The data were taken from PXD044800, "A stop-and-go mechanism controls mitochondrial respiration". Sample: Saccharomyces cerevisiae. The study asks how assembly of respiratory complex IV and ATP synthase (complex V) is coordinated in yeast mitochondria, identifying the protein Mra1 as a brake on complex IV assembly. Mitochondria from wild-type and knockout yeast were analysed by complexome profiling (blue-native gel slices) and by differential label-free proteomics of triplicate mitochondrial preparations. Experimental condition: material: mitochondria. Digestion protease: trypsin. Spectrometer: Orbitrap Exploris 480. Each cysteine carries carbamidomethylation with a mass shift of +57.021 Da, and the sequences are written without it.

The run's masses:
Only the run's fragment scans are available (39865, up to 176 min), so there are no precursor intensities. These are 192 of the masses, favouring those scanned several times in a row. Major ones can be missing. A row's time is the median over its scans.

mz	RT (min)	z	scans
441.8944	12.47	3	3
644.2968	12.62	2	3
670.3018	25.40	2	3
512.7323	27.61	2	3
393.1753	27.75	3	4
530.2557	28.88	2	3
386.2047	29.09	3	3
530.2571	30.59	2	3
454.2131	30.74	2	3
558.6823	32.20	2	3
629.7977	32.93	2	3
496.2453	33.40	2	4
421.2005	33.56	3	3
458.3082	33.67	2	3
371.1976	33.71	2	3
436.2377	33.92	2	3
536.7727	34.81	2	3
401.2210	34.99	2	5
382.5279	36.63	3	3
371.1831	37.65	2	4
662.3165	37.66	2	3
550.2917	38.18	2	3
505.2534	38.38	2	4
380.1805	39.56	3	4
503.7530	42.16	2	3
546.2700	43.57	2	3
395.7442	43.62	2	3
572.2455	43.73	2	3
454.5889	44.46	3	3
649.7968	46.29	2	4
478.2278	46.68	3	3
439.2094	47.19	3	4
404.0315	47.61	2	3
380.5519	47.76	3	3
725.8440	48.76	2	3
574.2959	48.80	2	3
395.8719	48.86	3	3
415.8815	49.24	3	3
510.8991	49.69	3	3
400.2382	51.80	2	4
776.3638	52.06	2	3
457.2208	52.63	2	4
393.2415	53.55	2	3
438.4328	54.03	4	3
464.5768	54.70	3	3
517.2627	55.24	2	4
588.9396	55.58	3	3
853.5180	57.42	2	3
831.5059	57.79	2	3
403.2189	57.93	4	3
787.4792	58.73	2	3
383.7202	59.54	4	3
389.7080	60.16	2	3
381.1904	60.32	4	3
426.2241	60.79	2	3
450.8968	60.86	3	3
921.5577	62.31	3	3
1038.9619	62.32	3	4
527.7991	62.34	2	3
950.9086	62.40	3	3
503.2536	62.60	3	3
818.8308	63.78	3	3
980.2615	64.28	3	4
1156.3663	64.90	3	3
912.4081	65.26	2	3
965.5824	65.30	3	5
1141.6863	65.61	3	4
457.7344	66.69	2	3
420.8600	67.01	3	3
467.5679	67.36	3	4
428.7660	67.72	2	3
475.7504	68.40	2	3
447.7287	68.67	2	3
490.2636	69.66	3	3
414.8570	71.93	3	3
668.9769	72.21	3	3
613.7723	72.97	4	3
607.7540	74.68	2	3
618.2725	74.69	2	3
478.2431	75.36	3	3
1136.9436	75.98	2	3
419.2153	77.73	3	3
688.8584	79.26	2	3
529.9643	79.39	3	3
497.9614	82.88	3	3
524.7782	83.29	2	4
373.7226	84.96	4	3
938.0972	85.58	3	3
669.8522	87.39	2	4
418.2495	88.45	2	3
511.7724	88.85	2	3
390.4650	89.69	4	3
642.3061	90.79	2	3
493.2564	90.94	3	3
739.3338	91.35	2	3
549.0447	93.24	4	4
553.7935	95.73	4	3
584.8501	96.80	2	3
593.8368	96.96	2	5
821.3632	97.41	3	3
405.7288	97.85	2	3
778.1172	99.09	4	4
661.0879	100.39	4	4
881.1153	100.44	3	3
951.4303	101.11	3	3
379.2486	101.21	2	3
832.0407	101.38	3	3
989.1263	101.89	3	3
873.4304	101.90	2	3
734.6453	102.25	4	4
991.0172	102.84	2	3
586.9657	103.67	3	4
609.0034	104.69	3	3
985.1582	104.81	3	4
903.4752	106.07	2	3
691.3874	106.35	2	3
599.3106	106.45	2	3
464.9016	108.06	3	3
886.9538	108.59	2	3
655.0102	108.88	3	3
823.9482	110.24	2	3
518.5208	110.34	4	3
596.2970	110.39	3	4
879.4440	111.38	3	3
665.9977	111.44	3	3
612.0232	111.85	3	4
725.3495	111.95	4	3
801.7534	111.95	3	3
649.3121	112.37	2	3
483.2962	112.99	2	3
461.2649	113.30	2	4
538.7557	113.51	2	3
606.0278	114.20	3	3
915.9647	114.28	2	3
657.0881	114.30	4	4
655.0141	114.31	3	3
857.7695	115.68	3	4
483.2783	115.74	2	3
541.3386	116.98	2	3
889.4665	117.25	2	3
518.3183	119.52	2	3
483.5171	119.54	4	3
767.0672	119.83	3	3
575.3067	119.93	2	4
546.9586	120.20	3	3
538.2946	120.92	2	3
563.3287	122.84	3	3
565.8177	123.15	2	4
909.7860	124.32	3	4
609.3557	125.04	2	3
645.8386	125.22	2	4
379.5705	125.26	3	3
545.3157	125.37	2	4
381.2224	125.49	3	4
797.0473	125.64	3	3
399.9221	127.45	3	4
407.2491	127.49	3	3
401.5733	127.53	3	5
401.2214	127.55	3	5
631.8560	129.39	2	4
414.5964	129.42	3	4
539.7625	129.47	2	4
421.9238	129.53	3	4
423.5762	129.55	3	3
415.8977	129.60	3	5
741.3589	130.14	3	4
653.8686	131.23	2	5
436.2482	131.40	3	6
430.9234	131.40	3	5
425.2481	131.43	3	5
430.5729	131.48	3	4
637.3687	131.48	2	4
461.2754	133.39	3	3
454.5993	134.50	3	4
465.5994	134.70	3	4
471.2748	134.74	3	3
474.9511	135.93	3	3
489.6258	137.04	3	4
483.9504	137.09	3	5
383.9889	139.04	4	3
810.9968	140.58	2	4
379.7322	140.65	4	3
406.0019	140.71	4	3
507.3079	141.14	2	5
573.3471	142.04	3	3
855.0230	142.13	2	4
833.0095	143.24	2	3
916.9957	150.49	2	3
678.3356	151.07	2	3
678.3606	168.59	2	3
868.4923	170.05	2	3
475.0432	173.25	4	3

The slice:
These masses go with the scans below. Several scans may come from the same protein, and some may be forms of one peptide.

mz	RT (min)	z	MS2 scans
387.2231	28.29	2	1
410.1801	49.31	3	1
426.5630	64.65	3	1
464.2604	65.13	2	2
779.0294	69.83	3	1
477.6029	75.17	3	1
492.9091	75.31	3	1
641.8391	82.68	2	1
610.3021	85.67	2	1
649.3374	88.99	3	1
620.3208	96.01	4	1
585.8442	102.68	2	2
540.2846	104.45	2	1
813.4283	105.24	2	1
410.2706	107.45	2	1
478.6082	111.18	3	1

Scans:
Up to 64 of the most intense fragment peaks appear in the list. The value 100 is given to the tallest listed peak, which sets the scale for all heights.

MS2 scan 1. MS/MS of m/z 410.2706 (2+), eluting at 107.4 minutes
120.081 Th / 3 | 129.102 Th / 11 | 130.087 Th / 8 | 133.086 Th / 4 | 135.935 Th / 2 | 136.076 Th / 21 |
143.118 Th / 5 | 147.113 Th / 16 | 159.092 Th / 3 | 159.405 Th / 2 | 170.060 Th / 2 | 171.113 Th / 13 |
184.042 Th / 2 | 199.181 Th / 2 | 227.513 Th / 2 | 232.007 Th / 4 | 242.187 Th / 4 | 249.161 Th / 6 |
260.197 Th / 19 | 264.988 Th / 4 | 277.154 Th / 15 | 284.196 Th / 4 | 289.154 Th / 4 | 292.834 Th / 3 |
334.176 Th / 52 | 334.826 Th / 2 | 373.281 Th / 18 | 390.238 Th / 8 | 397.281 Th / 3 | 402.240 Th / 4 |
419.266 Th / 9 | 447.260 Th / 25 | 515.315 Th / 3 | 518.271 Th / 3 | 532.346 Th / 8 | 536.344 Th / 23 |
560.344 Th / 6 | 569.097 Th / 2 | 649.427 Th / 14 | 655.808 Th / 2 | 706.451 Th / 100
ID: IGLYLLK - 0.99
Marked peaks:
147.113: y(1)+
260.197: y(2)+
373.281: y(3)+
536.344: y(4)+
649.427: y(5)+
706.451: y(6)+
171.113: b(2)+
284.196: b(3)+
447.260: b(4)+
560.344: b(5)+
129.102: y(1)-H2O+
130.087: y(1)-NH3+
242.187: y(2)-H2O+
143.118: a(2)+
419.266: a(4)+
532.346: a(5)+
249.161: internal LY-CO
277.154: internal LY
334.176: internal GLY
390.238: internal LYL
136.076: immonium Y

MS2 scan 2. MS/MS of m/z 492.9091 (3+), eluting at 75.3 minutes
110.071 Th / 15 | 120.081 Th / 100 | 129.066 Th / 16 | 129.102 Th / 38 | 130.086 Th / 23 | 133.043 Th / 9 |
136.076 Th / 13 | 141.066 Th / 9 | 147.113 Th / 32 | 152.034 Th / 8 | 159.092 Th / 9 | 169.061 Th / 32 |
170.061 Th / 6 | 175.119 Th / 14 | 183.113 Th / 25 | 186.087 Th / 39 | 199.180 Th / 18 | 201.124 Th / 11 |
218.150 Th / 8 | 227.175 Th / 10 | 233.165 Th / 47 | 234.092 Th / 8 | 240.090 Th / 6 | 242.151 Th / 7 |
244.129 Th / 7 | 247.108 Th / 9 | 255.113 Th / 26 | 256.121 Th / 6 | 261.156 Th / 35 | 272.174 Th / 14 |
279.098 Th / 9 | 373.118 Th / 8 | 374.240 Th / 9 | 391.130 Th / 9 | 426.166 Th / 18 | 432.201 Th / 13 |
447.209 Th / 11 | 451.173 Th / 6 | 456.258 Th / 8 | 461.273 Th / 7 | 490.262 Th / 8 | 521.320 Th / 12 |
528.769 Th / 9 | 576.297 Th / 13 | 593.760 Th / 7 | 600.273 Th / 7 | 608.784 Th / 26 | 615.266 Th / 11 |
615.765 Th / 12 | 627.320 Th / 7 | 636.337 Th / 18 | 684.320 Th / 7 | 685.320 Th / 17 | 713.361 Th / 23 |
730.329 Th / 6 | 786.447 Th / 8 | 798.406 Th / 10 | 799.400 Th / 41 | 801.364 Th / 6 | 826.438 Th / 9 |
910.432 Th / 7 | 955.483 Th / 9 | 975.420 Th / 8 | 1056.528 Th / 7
ID: FICTELHDNSLK - 0.99
Marked peaks:
147.113: y(1)+
461.273: y(4)+
576.297: y(5)+
713.361: y(6)+
826.438: y(7)+
955.483: y(8)+
1056.528: y(9)+
528.769: y(9)++
608.784: y(10)++
261.156: b(2)+
129.102: y(1)-H2O+
130.086: y(1)-NH3+
600.273: y(10)-NH3++
233.165: a(2)+
373.118: internal CTE-H2O
391.130: internal CTE
110.071: immonium H
120.081: immonium F
133.043: immonium C(cam)

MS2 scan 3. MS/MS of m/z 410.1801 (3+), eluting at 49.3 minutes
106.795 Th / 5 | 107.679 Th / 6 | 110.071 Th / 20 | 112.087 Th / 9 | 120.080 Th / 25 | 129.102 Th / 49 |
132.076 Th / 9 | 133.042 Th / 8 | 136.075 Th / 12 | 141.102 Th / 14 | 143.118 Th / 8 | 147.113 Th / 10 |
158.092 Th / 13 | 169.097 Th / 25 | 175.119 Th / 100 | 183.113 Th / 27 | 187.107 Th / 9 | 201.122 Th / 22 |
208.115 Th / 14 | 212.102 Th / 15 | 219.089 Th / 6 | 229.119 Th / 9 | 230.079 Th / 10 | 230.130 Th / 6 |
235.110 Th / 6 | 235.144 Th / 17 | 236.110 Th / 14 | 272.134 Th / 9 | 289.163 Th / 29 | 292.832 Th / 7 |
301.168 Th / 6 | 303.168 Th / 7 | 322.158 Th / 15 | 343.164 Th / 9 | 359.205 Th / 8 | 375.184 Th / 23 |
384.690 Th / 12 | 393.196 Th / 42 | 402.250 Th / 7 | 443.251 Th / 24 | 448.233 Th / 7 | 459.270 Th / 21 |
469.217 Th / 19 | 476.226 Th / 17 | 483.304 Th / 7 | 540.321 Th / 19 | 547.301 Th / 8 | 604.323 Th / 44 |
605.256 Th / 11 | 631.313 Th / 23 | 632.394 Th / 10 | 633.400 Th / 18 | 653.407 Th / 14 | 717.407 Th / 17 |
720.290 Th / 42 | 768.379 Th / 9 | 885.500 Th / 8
ID: NCWHGDGINR - 0.99
Marked peaks:
175.119: y(1)+
289.163: y(2)+
402.250: y(3)+
459.270: y(4)+
631.313: y(6)+
768.379: y(7)+
384.690: y(7)++
158.092: y(1)-NH3+
272.134: y(2)-NH3+
469.217: y(8)-NH3++
230.079: internal GDG
110.071: immonium H
112.087: immonium R-NH3
133.042: immonium C(cam)
Likely also present: LDNPAIGPM(+15.99)RK, 3+, precursor 409.89. Ions: y(1)+ 147.113, b(2)+ 229.119, b(3)+ 343.164, y(4)+ 547.301, y(5)+ 604.323, y(6)+ 717.407, y(8)+ 885.500

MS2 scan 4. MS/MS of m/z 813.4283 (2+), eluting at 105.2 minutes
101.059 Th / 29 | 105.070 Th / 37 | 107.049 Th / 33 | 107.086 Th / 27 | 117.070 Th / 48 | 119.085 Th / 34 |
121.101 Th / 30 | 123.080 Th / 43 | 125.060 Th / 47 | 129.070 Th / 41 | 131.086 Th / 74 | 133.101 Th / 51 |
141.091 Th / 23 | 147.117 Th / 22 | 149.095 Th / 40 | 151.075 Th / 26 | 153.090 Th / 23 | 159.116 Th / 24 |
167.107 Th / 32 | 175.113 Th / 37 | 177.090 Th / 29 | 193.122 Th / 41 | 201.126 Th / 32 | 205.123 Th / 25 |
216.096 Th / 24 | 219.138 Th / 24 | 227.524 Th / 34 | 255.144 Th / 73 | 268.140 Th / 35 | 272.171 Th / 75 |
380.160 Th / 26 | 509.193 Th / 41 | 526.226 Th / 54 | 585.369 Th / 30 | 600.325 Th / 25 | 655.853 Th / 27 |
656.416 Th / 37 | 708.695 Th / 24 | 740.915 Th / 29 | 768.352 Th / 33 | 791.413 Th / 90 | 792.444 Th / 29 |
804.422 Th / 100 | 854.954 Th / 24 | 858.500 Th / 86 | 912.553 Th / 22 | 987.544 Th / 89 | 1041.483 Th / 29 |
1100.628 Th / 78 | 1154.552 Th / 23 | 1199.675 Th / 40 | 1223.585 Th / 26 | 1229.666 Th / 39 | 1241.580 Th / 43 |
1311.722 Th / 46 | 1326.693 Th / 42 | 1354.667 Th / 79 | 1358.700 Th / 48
ID: (-17.03)-QREELETTALSLPR - 0.99
Marked peaks:
272.171: y(2)+
585.369: y(5)+
656.416: y(6)+
858.500: y(8)+
987.544: y(9)+
1100.628: y(10)+
1229.666: y(11)+
1358.700: y(12)+
268.140: b(2)+
526.226: b(4)+
768.352: b(6)+
1041.483: b(9)+
1154.552: b(10)+
1241.580: b(11)+
1354.667: b(12)+
255.144: y(2)-NH3+
380.160: b(3)-NH3+
509.193: b(4)-NH3+
1223.585: b(11)-H2O+
1326.693: a(12)+
804.422: precursor-H2O++

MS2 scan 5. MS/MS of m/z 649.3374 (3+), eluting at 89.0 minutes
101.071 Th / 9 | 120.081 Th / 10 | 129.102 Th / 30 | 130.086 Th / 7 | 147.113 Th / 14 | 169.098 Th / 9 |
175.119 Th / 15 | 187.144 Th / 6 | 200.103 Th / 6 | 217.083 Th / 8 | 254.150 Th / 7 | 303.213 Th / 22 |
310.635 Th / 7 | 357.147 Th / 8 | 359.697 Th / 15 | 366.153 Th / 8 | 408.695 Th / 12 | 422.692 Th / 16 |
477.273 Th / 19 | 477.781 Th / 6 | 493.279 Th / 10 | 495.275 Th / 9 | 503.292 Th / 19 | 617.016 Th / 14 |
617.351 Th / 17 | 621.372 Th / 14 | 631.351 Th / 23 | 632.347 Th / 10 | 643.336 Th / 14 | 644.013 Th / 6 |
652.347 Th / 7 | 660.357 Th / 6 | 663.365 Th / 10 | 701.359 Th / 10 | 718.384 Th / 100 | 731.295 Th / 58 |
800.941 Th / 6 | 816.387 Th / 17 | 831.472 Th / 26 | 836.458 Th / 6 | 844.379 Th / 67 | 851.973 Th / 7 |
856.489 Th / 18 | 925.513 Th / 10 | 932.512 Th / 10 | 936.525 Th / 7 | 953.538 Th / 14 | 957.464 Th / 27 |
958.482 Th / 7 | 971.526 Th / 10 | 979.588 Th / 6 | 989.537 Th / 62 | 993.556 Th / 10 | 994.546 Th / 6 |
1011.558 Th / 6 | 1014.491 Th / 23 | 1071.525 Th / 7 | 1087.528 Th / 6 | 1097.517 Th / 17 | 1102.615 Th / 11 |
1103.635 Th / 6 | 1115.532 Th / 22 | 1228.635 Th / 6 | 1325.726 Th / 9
ID: DEDRSQILGTISQAEKR - 0.99
Marked peaks:
175.119: y(1)+
303.213: y(2)+
503.292: y(4)+
631.351: y(5)+
718.384: y(6)+
359.697: y(6)++
831.472: y(7)+
932.512: y(8)+
989.537: y(9)+
495.275: y(9)++
1102.615: y(10)+
731.295: b(6)+
366.153: b(6)++
844.379: b(7)+
422.692: b(7)++
957.464: b(8)+
1014.491: b(9)+
1115.532: b(10)+
1228.635: b(11)+
701.359: y(6)-NH3+
971.526: y(9)-H2O+
357.147: b(6)-H2O++
1097.517: b(10)-H2O+
217.083: a(2)+
816.387: a(7)+
643.336: precursor-H2O+++
200.103: internal QA
101.071: immonium Q

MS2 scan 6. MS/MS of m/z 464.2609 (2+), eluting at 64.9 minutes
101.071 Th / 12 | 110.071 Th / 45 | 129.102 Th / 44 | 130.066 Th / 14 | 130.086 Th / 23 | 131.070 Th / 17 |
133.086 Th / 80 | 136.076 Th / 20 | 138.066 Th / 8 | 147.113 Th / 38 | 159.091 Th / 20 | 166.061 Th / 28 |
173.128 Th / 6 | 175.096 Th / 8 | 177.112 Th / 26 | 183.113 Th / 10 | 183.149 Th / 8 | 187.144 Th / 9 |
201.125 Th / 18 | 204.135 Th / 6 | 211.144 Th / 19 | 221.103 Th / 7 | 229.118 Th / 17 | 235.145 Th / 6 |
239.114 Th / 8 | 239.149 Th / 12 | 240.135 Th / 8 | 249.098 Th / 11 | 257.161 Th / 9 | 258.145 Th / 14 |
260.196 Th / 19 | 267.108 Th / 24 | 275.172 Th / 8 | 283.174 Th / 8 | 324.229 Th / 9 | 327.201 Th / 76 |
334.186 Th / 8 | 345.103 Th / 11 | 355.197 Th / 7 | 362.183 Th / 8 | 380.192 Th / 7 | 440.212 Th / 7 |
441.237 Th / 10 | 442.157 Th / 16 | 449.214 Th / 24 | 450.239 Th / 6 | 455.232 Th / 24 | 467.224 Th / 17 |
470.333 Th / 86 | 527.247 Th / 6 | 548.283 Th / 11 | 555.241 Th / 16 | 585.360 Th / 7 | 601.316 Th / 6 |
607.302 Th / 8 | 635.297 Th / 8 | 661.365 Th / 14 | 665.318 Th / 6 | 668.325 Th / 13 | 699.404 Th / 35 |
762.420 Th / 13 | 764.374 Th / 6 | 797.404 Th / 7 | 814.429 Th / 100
ID: IDNDPLIK - 0.99
Marked peaks:
147.113: y(1)+
260.196: y(2)+
470.333: y(4)+
585.360: y(5)+
699.404: y(6)+
814.429: y(7)+
229.118: b(2)+
555.241: b(5)+
668.325: b(6)+
129.102: y(1)-H2O+
130.086: y(1)-NH3+
797.404: y(7)-NH3+
201.125: a(2)+
527.247: a(5)+
324.229: internal PLI
345.103: internal DND
440.212: internal NDPL
442.157: internal DNDP

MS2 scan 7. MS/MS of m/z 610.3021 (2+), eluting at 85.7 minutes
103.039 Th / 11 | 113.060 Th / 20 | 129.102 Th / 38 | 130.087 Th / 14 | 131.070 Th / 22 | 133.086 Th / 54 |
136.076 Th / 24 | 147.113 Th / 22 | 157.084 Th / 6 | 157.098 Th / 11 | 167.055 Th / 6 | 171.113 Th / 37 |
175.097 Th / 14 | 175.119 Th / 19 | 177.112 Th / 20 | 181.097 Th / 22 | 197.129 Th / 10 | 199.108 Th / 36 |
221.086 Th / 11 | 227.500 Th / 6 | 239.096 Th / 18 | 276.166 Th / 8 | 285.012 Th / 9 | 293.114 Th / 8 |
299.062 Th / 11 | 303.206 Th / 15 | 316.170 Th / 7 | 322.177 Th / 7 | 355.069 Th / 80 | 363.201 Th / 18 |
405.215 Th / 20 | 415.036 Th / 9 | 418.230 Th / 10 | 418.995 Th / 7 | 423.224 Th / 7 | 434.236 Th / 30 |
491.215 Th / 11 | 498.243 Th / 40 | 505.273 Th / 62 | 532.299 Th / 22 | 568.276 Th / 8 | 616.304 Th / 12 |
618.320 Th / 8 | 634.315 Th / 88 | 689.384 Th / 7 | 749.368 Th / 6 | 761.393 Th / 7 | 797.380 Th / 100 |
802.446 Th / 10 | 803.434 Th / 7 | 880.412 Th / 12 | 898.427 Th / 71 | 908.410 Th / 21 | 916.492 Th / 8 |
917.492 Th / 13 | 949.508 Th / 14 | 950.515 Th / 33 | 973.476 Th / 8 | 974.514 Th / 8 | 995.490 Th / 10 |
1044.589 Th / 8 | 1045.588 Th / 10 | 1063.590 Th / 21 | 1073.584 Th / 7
ID: (-17.03)-QLPTYEAASTR - 0.99
Marked peaks:
175.119: y(1)+
276.166: y(2)+
363.201: y(3)+
434.236: y(4)+
505.273: y(5)+
634.315: y(6)+
797.380: y(7)+
898.427: y(8)+
498.243: y(9)++
322.177: b(3)+
423.224: b(4)+
616.304: y(6)-H2O+
880.412: y(8)-H2O+
405.215: b(4)-H2O+
568.276: b(5)-H2O+
197.129: a(2)+
171.113: internal PT-CO
181.097: internal PT-H2O
199.108: internal PT
293.114: internal YE
491.215: internal PTYE
136.076: immonium Y

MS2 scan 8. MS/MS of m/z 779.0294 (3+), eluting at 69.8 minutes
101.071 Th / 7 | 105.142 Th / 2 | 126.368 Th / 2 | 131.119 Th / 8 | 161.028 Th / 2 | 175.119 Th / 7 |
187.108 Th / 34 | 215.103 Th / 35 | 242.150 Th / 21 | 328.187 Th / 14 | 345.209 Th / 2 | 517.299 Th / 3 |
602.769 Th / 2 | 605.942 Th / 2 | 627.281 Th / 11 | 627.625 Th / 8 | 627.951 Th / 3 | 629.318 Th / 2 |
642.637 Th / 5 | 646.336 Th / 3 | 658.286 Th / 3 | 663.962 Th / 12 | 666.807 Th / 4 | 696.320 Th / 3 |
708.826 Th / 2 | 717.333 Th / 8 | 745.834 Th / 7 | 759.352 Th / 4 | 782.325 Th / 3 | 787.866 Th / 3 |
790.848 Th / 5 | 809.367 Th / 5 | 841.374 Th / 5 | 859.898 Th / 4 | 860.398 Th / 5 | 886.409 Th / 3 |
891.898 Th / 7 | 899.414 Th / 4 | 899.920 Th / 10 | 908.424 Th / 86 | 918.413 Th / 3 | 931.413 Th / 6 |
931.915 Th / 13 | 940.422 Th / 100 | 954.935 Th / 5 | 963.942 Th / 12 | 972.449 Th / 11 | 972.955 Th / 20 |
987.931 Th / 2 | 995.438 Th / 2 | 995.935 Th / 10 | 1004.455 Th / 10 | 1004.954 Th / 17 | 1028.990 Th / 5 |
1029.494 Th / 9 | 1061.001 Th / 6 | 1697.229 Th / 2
ID: DVIQPTTM(+15.99)TQNNNSEEWRR - 0.99
Marked peaks:
175.119: y(1)+
517.299: y(3)+
646.336: y(4)+
602.769: y(9)++
666.807: y(10)++
717.333: y(11)++
790.848: y(12)++
841.374: y(13)++
891.898: y(14)++
940.422: y(15)++
1004.455: y(16)++
1061.001: y(17)++
215.103: b(2)+
328.187: b(3)+
629.318: y(4)-NH3+
658.286: y(10)-NH3++
708.826: y(11)-NH3++
809.367: y(13)-CH4SO++
859.898: y(14)-CH4SO++
908.424: y(15)-CH4SO++
931.413: y(15)-H2O++
931.915: y(15)-NH3++
972.449: y(16)-CH4SO++
995.438: y(16)-H2O++
995.935: y(16)-NH3++
1028.990: y(17)-CH4SO++
187.108: a(2)+
242.150: internal IQ
101.071: immonium Q
860.398: y(14)-CH4SO++ isotope
972.955: y(16)-CH4SO++ isotope
1004.954: y(16)++ isotope
1029.494: y(17)-CH4SO++ isotope

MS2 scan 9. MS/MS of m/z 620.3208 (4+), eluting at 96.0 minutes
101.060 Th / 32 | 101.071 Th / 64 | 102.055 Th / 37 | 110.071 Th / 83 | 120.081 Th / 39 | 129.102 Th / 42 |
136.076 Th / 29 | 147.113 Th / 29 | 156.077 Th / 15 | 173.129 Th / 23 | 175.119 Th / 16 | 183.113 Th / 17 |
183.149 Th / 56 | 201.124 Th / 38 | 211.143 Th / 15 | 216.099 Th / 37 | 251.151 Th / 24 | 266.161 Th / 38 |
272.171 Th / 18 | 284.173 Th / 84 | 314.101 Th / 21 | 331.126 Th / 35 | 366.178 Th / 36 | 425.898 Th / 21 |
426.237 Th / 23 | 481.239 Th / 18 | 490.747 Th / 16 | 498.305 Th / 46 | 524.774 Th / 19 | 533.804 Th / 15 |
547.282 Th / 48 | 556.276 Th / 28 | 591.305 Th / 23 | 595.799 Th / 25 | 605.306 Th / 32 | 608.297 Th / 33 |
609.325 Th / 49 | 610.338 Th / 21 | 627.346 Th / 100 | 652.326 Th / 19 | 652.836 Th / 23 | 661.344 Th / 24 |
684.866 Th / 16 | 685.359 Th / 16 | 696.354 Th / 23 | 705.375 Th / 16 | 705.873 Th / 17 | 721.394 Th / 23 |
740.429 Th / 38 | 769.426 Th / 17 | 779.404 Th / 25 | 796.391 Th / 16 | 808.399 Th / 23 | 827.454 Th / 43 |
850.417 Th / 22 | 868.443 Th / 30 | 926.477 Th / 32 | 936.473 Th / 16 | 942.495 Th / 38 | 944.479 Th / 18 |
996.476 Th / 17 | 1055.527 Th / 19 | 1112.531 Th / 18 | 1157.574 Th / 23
ID: EVHLELM(+15.99)KDPISQDSLETIHK - 0.99
Marked peaks:
147.113: y(1)+
284.173: y(2)+
498.305: y(4)+
627.346: y(5)+
740.429: y(6)+
827.454: y(7)+
942.495: y(8)+
1157.574: y(10)+
366.178: b(3)+
608.297: b(5)+
721.394: b(6)+
556.276: b(9)++
661.344: b(11)++
926.477: b(16)++
129.102: y(1)-H2O+
266.161: y(2)-H2O+
609.325: y(5)-H2O+
850.417: b(7)-H2O+
595.799: b(10)-H2O++
652.836: b(11)-NH3++
696.354: b(12)-NH3++
102.055: a(1)+
201.124: a(2)+
183.149: internal PI-CO
211.143: internal PI
216.099: internal SQ
251.151: internal HL
331.126: internal SQD
426.237: internal PISQ
481.239: internal ETIH
101.071: immonium Q
110.071: immonium H

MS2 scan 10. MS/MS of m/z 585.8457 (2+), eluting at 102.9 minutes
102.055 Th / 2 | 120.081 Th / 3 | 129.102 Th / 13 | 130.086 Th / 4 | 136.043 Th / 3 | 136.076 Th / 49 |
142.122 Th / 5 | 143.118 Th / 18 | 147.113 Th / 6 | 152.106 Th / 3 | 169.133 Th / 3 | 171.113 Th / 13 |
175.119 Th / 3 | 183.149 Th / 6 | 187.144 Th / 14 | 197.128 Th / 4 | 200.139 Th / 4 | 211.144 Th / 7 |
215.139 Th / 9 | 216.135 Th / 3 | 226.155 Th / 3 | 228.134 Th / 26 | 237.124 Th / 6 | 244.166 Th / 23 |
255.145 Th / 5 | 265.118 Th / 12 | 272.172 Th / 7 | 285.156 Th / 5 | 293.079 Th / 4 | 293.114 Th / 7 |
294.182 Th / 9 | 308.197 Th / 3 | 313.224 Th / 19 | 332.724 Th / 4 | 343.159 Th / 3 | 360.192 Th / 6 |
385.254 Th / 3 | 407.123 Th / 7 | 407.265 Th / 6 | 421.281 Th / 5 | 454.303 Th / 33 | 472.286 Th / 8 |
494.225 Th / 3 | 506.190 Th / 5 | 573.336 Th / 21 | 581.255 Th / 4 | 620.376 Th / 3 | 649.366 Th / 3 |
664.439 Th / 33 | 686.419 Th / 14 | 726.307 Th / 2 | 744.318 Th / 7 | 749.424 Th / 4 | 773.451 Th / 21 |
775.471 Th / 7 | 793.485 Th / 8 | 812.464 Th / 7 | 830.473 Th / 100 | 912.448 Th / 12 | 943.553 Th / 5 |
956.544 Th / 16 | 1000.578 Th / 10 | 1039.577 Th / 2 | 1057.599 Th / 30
ID: LGGIGSLTSLPR - 0.99
Marked peaks:
175.119: y(1)+
272.172: y(2)+
385.254: y(3)+
472.286: y(4)+
573.336: y(5)+
686.419: y(6)+
773.451: y(7)+
830.473: y(8)+
943.553: y(9)+
1000.578: y(10)+
1057.599: y(11)+
171.113: b(2)+
228.134: b(3)+
255.145: y(2)-NH3+
812.464: y(8)-H2O+
143.118: a(2)+
200.139: a(3)+
183.149: internal LP-CO
211.144: internal LP
285.156: internal GGIG
Likely also present: LTYEPIPLPK, 2+, precursor 585.84. Ions: y(1)+ 147.113, b(2)+ 215.139, y(2)+ 244.166, y(4)+ 454.303, y(6)+ 664.439, y(7)+ 793.485, y(8)+ 956.544

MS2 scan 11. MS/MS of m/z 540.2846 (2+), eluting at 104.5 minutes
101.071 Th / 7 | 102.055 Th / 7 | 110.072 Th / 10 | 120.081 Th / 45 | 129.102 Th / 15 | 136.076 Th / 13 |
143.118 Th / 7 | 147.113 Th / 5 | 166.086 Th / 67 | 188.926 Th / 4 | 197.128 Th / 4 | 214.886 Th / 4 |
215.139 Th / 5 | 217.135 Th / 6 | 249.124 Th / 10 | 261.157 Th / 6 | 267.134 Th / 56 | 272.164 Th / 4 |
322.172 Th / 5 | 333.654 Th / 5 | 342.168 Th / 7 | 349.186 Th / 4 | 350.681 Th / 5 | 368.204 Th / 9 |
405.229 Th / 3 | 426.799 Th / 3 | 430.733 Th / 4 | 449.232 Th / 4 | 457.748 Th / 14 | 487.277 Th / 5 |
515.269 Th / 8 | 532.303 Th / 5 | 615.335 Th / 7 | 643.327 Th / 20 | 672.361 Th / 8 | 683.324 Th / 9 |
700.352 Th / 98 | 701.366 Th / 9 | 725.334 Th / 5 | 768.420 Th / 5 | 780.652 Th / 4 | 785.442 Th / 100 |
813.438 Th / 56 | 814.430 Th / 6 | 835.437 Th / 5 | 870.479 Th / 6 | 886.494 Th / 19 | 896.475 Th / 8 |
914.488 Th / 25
ID: RPNFQGITF - 0.99
Marked peaks:
166.086: y(1)+
267.134: y(2)+
368.204: b(3)+
515.269: b(4)+
643.327: b(5)+
322.172: b(5)++
700.352: b(6)+
350.681: b(6)++
813.438: b(7)+
914.488: b(8)+
457.748: b(8)++
249.124: y(2)-H2O+
683.324: b(6)-NH3+
342.168: b(6)-NH3++
896.475: b(8)-H2O+
449.232: b(8)-NH3++
487.277: a(4)+
615.335: a(5)+
672.361: a(6)+
785.442: a(7)+
886.494: a(8)+
197.128: internal IT-H2O
215.139: internal IT
101.071: immonium Q
120.081: immonium F

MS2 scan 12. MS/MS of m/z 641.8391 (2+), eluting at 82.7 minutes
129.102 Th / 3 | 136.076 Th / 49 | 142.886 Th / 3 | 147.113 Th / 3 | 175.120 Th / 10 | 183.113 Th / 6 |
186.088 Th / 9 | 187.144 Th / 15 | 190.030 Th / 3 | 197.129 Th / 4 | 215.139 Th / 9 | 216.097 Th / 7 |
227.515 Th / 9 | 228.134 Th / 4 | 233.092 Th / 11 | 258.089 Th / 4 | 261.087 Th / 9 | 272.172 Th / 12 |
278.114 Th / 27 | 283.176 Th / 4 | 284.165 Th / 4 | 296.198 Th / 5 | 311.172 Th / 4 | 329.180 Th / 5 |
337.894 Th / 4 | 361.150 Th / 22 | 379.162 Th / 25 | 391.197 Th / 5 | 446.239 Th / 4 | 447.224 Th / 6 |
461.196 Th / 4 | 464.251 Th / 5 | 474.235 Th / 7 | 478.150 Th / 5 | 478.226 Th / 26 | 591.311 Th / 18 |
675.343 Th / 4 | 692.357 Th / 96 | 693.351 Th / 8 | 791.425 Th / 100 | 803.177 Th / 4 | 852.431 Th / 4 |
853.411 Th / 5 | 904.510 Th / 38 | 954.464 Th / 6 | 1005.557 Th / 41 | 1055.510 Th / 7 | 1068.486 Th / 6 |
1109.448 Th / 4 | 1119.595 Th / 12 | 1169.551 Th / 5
ID: YNTLVTISSER - 0.90
Marked peaks:
175.120: y(1)+
391.197: y(3)+
478.226: y(4)+
791.425: y(7)+
904.510: y(8)+
1005.557: y(9)+
1119.595: y(10)+
278.114: b(2)+
379.162: b(3)+
591.311: b(5)+
692.357: b(6)+
461.196: y(4)-NH3+
261.087: b(2)-NH3+
361.150: b(3)-H2O+
474.235: b(4)-H2O+
675.343: b(6)-NH3+
187.144: internal TL-CO
197.129: internal TL-H2O
215.139: internal TL
216.097: internal NT
311.172: internal NTL-H2O
329.180: internal NTL
136.076: immonium Y

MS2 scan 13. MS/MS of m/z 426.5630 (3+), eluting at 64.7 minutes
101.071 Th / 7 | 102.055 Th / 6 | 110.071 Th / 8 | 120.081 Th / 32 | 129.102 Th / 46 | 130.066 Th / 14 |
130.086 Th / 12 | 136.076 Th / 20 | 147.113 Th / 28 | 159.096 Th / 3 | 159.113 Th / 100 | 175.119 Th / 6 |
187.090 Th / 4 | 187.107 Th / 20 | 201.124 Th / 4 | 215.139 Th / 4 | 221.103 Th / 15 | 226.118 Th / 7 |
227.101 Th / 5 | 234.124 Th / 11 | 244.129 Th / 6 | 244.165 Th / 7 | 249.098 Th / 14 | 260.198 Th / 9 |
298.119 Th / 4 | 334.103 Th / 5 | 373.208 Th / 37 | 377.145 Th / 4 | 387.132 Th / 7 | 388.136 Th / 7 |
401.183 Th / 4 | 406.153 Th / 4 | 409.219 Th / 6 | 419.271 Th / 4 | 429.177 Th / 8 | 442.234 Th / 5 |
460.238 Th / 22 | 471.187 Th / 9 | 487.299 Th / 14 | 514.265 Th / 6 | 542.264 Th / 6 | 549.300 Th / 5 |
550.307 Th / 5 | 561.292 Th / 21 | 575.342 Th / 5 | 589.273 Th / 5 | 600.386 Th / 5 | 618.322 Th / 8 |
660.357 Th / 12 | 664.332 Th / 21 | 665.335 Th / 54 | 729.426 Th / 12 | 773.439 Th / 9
ID: NFDKIVTSPEK - 0.99
Marked peaks:
147.113: y(1)+
373.208: y(3)+
187.107: y(3)++
460.238: y(4)+
561.292: y(5)+
660.357: y(6)+
773.439: y(7)+
377.145: b(3)+
618.322: b(5)+
129.102: y(1)-H2O+
130.086: y(1)-NH3+
130.066: y(2)-NH3++
442.234: y(4)-H2O+
234.124: a(2)+
102.055: immonium E
120.081: immonium F

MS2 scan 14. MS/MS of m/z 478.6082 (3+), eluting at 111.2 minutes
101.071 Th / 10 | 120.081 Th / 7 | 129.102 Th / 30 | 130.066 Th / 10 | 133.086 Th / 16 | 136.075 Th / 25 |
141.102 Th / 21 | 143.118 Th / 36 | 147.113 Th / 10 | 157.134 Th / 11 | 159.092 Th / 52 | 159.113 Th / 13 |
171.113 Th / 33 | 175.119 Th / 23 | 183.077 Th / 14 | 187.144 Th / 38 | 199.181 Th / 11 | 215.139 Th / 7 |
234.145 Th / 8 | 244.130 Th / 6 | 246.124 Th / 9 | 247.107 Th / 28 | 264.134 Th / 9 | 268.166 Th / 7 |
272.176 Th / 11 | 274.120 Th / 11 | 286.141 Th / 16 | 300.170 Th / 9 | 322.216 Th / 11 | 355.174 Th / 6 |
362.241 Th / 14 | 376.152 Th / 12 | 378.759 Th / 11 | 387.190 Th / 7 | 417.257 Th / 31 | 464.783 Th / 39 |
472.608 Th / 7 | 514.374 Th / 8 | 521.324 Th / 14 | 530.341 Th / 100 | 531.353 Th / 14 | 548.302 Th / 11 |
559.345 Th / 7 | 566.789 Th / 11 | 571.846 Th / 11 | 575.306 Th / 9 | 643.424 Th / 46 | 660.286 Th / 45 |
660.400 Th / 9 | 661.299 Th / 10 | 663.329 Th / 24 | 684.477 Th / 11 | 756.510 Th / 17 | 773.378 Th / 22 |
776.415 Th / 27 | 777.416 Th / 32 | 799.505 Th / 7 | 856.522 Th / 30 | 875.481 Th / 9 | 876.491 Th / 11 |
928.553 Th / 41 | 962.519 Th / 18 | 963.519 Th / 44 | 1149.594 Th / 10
ID: QYTLGDLILNKR - 0.99
Marked peaks:
175.119: y(1)+
417.257: y(3)+
530.341: y(4)+
643.424: y(5)+
322.216: y(5)++
756.510: y(6)+
378.759: y(6)++
928.553: y(8)+
464.783: y(8)++
521.324: y(9)++
571.846: y(10)++
274.120: b(2)-H2O+
376.152: b(3)-NH3+
773.378: b(7)-H2O+
101.071: a(1)+
264.134: a(2)+
472.608: precursor-H2O+++
286.141: internal LGD
387.190: internal TLGD
136.075: immonium Y
Likely also present: VALWSVLDADKSK, 3+, precursor 477.93. Ions: y(1)+ 147.113, b(2)+ 171.113, y(2)+ 234.145, y(3)+ 362.241, y(5)+ 548.302, y(6)+ 663.329, y(7)+ 776.415, y(8)+ 875.481, y(9)+ 962.519

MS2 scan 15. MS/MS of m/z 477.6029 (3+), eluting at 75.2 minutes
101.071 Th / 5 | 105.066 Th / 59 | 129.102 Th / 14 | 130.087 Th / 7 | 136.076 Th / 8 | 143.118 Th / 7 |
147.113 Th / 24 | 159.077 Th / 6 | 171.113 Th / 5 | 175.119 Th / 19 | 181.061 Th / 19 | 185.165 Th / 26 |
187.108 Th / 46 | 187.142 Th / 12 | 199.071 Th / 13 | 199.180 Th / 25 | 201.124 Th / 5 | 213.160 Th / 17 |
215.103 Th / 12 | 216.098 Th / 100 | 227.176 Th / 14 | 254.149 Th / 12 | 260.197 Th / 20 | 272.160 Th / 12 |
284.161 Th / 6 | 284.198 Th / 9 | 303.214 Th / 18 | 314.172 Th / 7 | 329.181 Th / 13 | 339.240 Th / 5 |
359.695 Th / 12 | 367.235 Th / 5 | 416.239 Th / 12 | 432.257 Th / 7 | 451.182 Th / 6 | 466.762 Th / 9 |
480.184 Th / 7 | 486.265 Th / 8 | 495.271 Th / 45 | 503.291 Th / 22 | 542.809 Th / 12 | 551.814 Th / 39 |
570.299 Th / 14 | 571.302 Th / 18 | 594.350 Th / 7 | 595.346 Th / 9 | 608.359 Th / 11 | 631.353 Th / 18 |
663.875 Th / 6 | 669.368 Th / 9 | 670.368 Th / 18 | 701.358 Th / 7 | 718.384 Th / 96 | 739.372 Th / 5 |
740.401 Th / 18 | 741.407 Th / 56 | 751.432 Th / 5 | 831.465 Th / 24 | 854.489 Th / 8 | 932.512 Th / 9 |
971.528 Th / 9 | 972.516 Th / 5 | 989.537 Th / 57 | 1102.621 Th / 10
Compared with scan 5, the neutral mass is about 515.20 Da lighter. Shared peaks include scan 5's y(5)+, y(6)+, y(6)++, y(7)+, y(8)+, y(9)+, y(9)++ and y(10)+. Moved by the same mass: that scan's b(6)+ to 216.098 (b(2)+ here), b(7)+ to 329.181 (b(3)+ here).
ID: SQILGTISQAEKR - 0.99
Marked peaks:
175.119: y(1)+
303.214: y(2)+
432.257: y(3)+
503.291: y(4)+
631.353: y(5)+
718.384: y(6)+
359.695: y(6)++
831.465: y(7)+
416.239: y(7)++
932.512: y(8)+
466.762: y(8)++
989.537: y(9)+
495.271: y(9)++
1102.621: y(10)+
551.814: y(10)++
608.359: y(11)++
216.098: b(2)+
329.181: b(3)+
486.265: y(4)-NH3+
701.358: y(6)-NH3+
971.528: y(9)-H2O+
972.516: y(9)-NH3+
542.809: y(10)-H2O++
663.875: y(12)-NH3++
199.071: b(2)-NH3+
143.118: internal LG-CO
159.077: internal GT
171.113: internal LG
199.180: internal IL-CO
201.124: internal IS
227.176: internal IL
254.149: internal LGT-H2O
272.160: internal LGT
284.198: internal ILG
101.071: immonium Q

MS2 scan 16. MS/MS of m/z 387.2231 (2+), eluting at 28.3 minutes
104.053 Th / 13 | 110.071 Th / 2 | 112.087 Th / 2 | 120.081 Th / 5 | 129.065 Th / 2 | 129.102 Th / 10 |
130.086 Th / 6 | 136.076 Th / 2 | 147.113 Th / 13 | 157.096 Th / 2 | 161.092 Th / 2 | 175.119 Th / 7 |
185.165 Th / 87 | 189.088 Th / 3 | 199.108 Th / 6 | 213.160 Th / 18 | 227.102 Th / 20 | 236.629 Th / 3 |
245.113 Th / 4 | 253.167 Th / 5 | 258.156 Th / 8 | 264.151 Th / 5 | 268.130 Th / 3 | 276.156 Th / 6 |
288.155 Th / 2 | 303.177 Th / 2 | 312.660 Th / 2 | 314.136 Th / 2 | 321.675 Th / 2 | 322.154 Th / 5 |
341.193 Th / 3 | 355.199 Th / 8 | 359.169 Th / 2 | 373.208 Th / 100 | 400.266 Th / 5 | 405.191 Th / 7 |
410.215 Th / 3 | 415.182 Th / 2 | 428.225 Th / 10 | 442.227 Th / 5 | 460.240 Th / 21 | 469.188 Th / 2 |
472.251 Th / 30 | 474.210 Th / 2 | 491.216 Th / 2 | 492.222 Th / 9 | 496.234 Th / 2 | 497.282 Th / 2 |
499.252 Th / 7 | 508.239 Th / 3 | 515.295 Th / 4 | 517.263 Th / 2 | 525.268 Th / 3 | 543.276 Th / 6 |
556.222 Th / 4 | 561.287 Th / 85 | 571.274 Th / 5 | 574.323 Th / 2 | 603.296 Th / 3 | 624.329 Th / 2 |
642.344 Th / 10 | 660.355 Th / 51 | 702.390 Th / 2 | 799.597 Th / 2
Compared with scan 13, the neutral mass is about 504.24 Da lighter. Recurring here: scan 13's y(1)+, y(3)+, y(4)+, y(5)+ and y(6)+.
ID: IVTSPEK - 0.99
Marked peaks:
147.113: y(1)+
276.156: y(2)+
373.208: y(3)+
460.240: y(4)+
561.287: y(5)+
660.355: y(6)+
213.160: b(2)+
129.102: y(1)-H2O+
130.086: y(1)-NH3+
355.199: y(3)-H2O+
442.227: y(4)-H2O+
543.276: y(5)-H2O+
642.344: y(6)-H2O+
321.675: y(6)-H2O++
185.165: a(2)+
161.092: internal TS-CO
189.088: internal TS
199.108: internal PE-CO
227.102: internal PE
288.155: internal VTS
314.136: internal SPE
415.182: internal TSPE
Likely also present: IRSDMSM(+15.99)M(+15.99)R, 3+, precursor 386.84. Ions: y(1)+ 175.119, y(2)+ 322.154, y(3)+ 469.188, b(4)+ 472.251, y(4)+ 556.222, b(5)+ 603.296

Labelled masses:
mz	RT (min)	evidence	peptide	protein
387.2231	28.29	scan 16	IVTSPEK	PET494
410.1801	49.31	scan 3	NCWHGDGINR	CAT2
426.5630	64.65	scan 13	NFDKIVTSPEK	PET494
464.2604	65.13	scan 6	IDNDPLIK	CAT2
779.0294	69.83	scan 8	DVIQPTTM(+15.99)TQNNNSEEWRR	PET494
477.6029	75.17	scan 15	SQILGTISQAEKR	PET494
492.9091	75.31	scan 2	FICTELHDNSLK	PET494
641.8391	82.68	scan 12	YNTLVTISSER	PET494
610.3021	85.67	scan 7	(-17.03)-QLPTYEAASTR	CAT2
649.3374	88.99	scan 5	DEDRSQILGTISQAEKR	PET494
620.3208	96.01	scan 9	EVHLELM(+15.99)KDPISQDSLETIHK	CAT2
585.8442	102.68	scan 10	LGGIGSLTSLPR	CAT2
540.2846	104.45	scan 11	RPNFQGITF	CAT2
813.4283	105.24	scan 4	(-17.03)-QREELETTALSLPR	PET494
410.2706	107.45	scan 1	IGLYLLK	PNT1
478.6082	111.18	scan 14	QYTLGDLILNKR	PET494

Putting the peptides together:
- Scans 2, 4, 5, 8, 12, 13, 14, 15 and 16: 9 peptides of COX3 mRNA-specific translational activator PET494 (PET494, P07390). These scans cover residues 90-100, 116-129, 169-180, 207-225, 253-263, 281-292 and 446-462 of its 489 residues.
- Scans 3, 6, 7, 9, 10 and 11: 6 peptides of Carnitine O-acetyltransferase, mitochondrial (CAT2, P32796). These scans cover residues 60-68, 172-179, 289-300, 305-325, 347-356 and 490-500 of its 670 residues.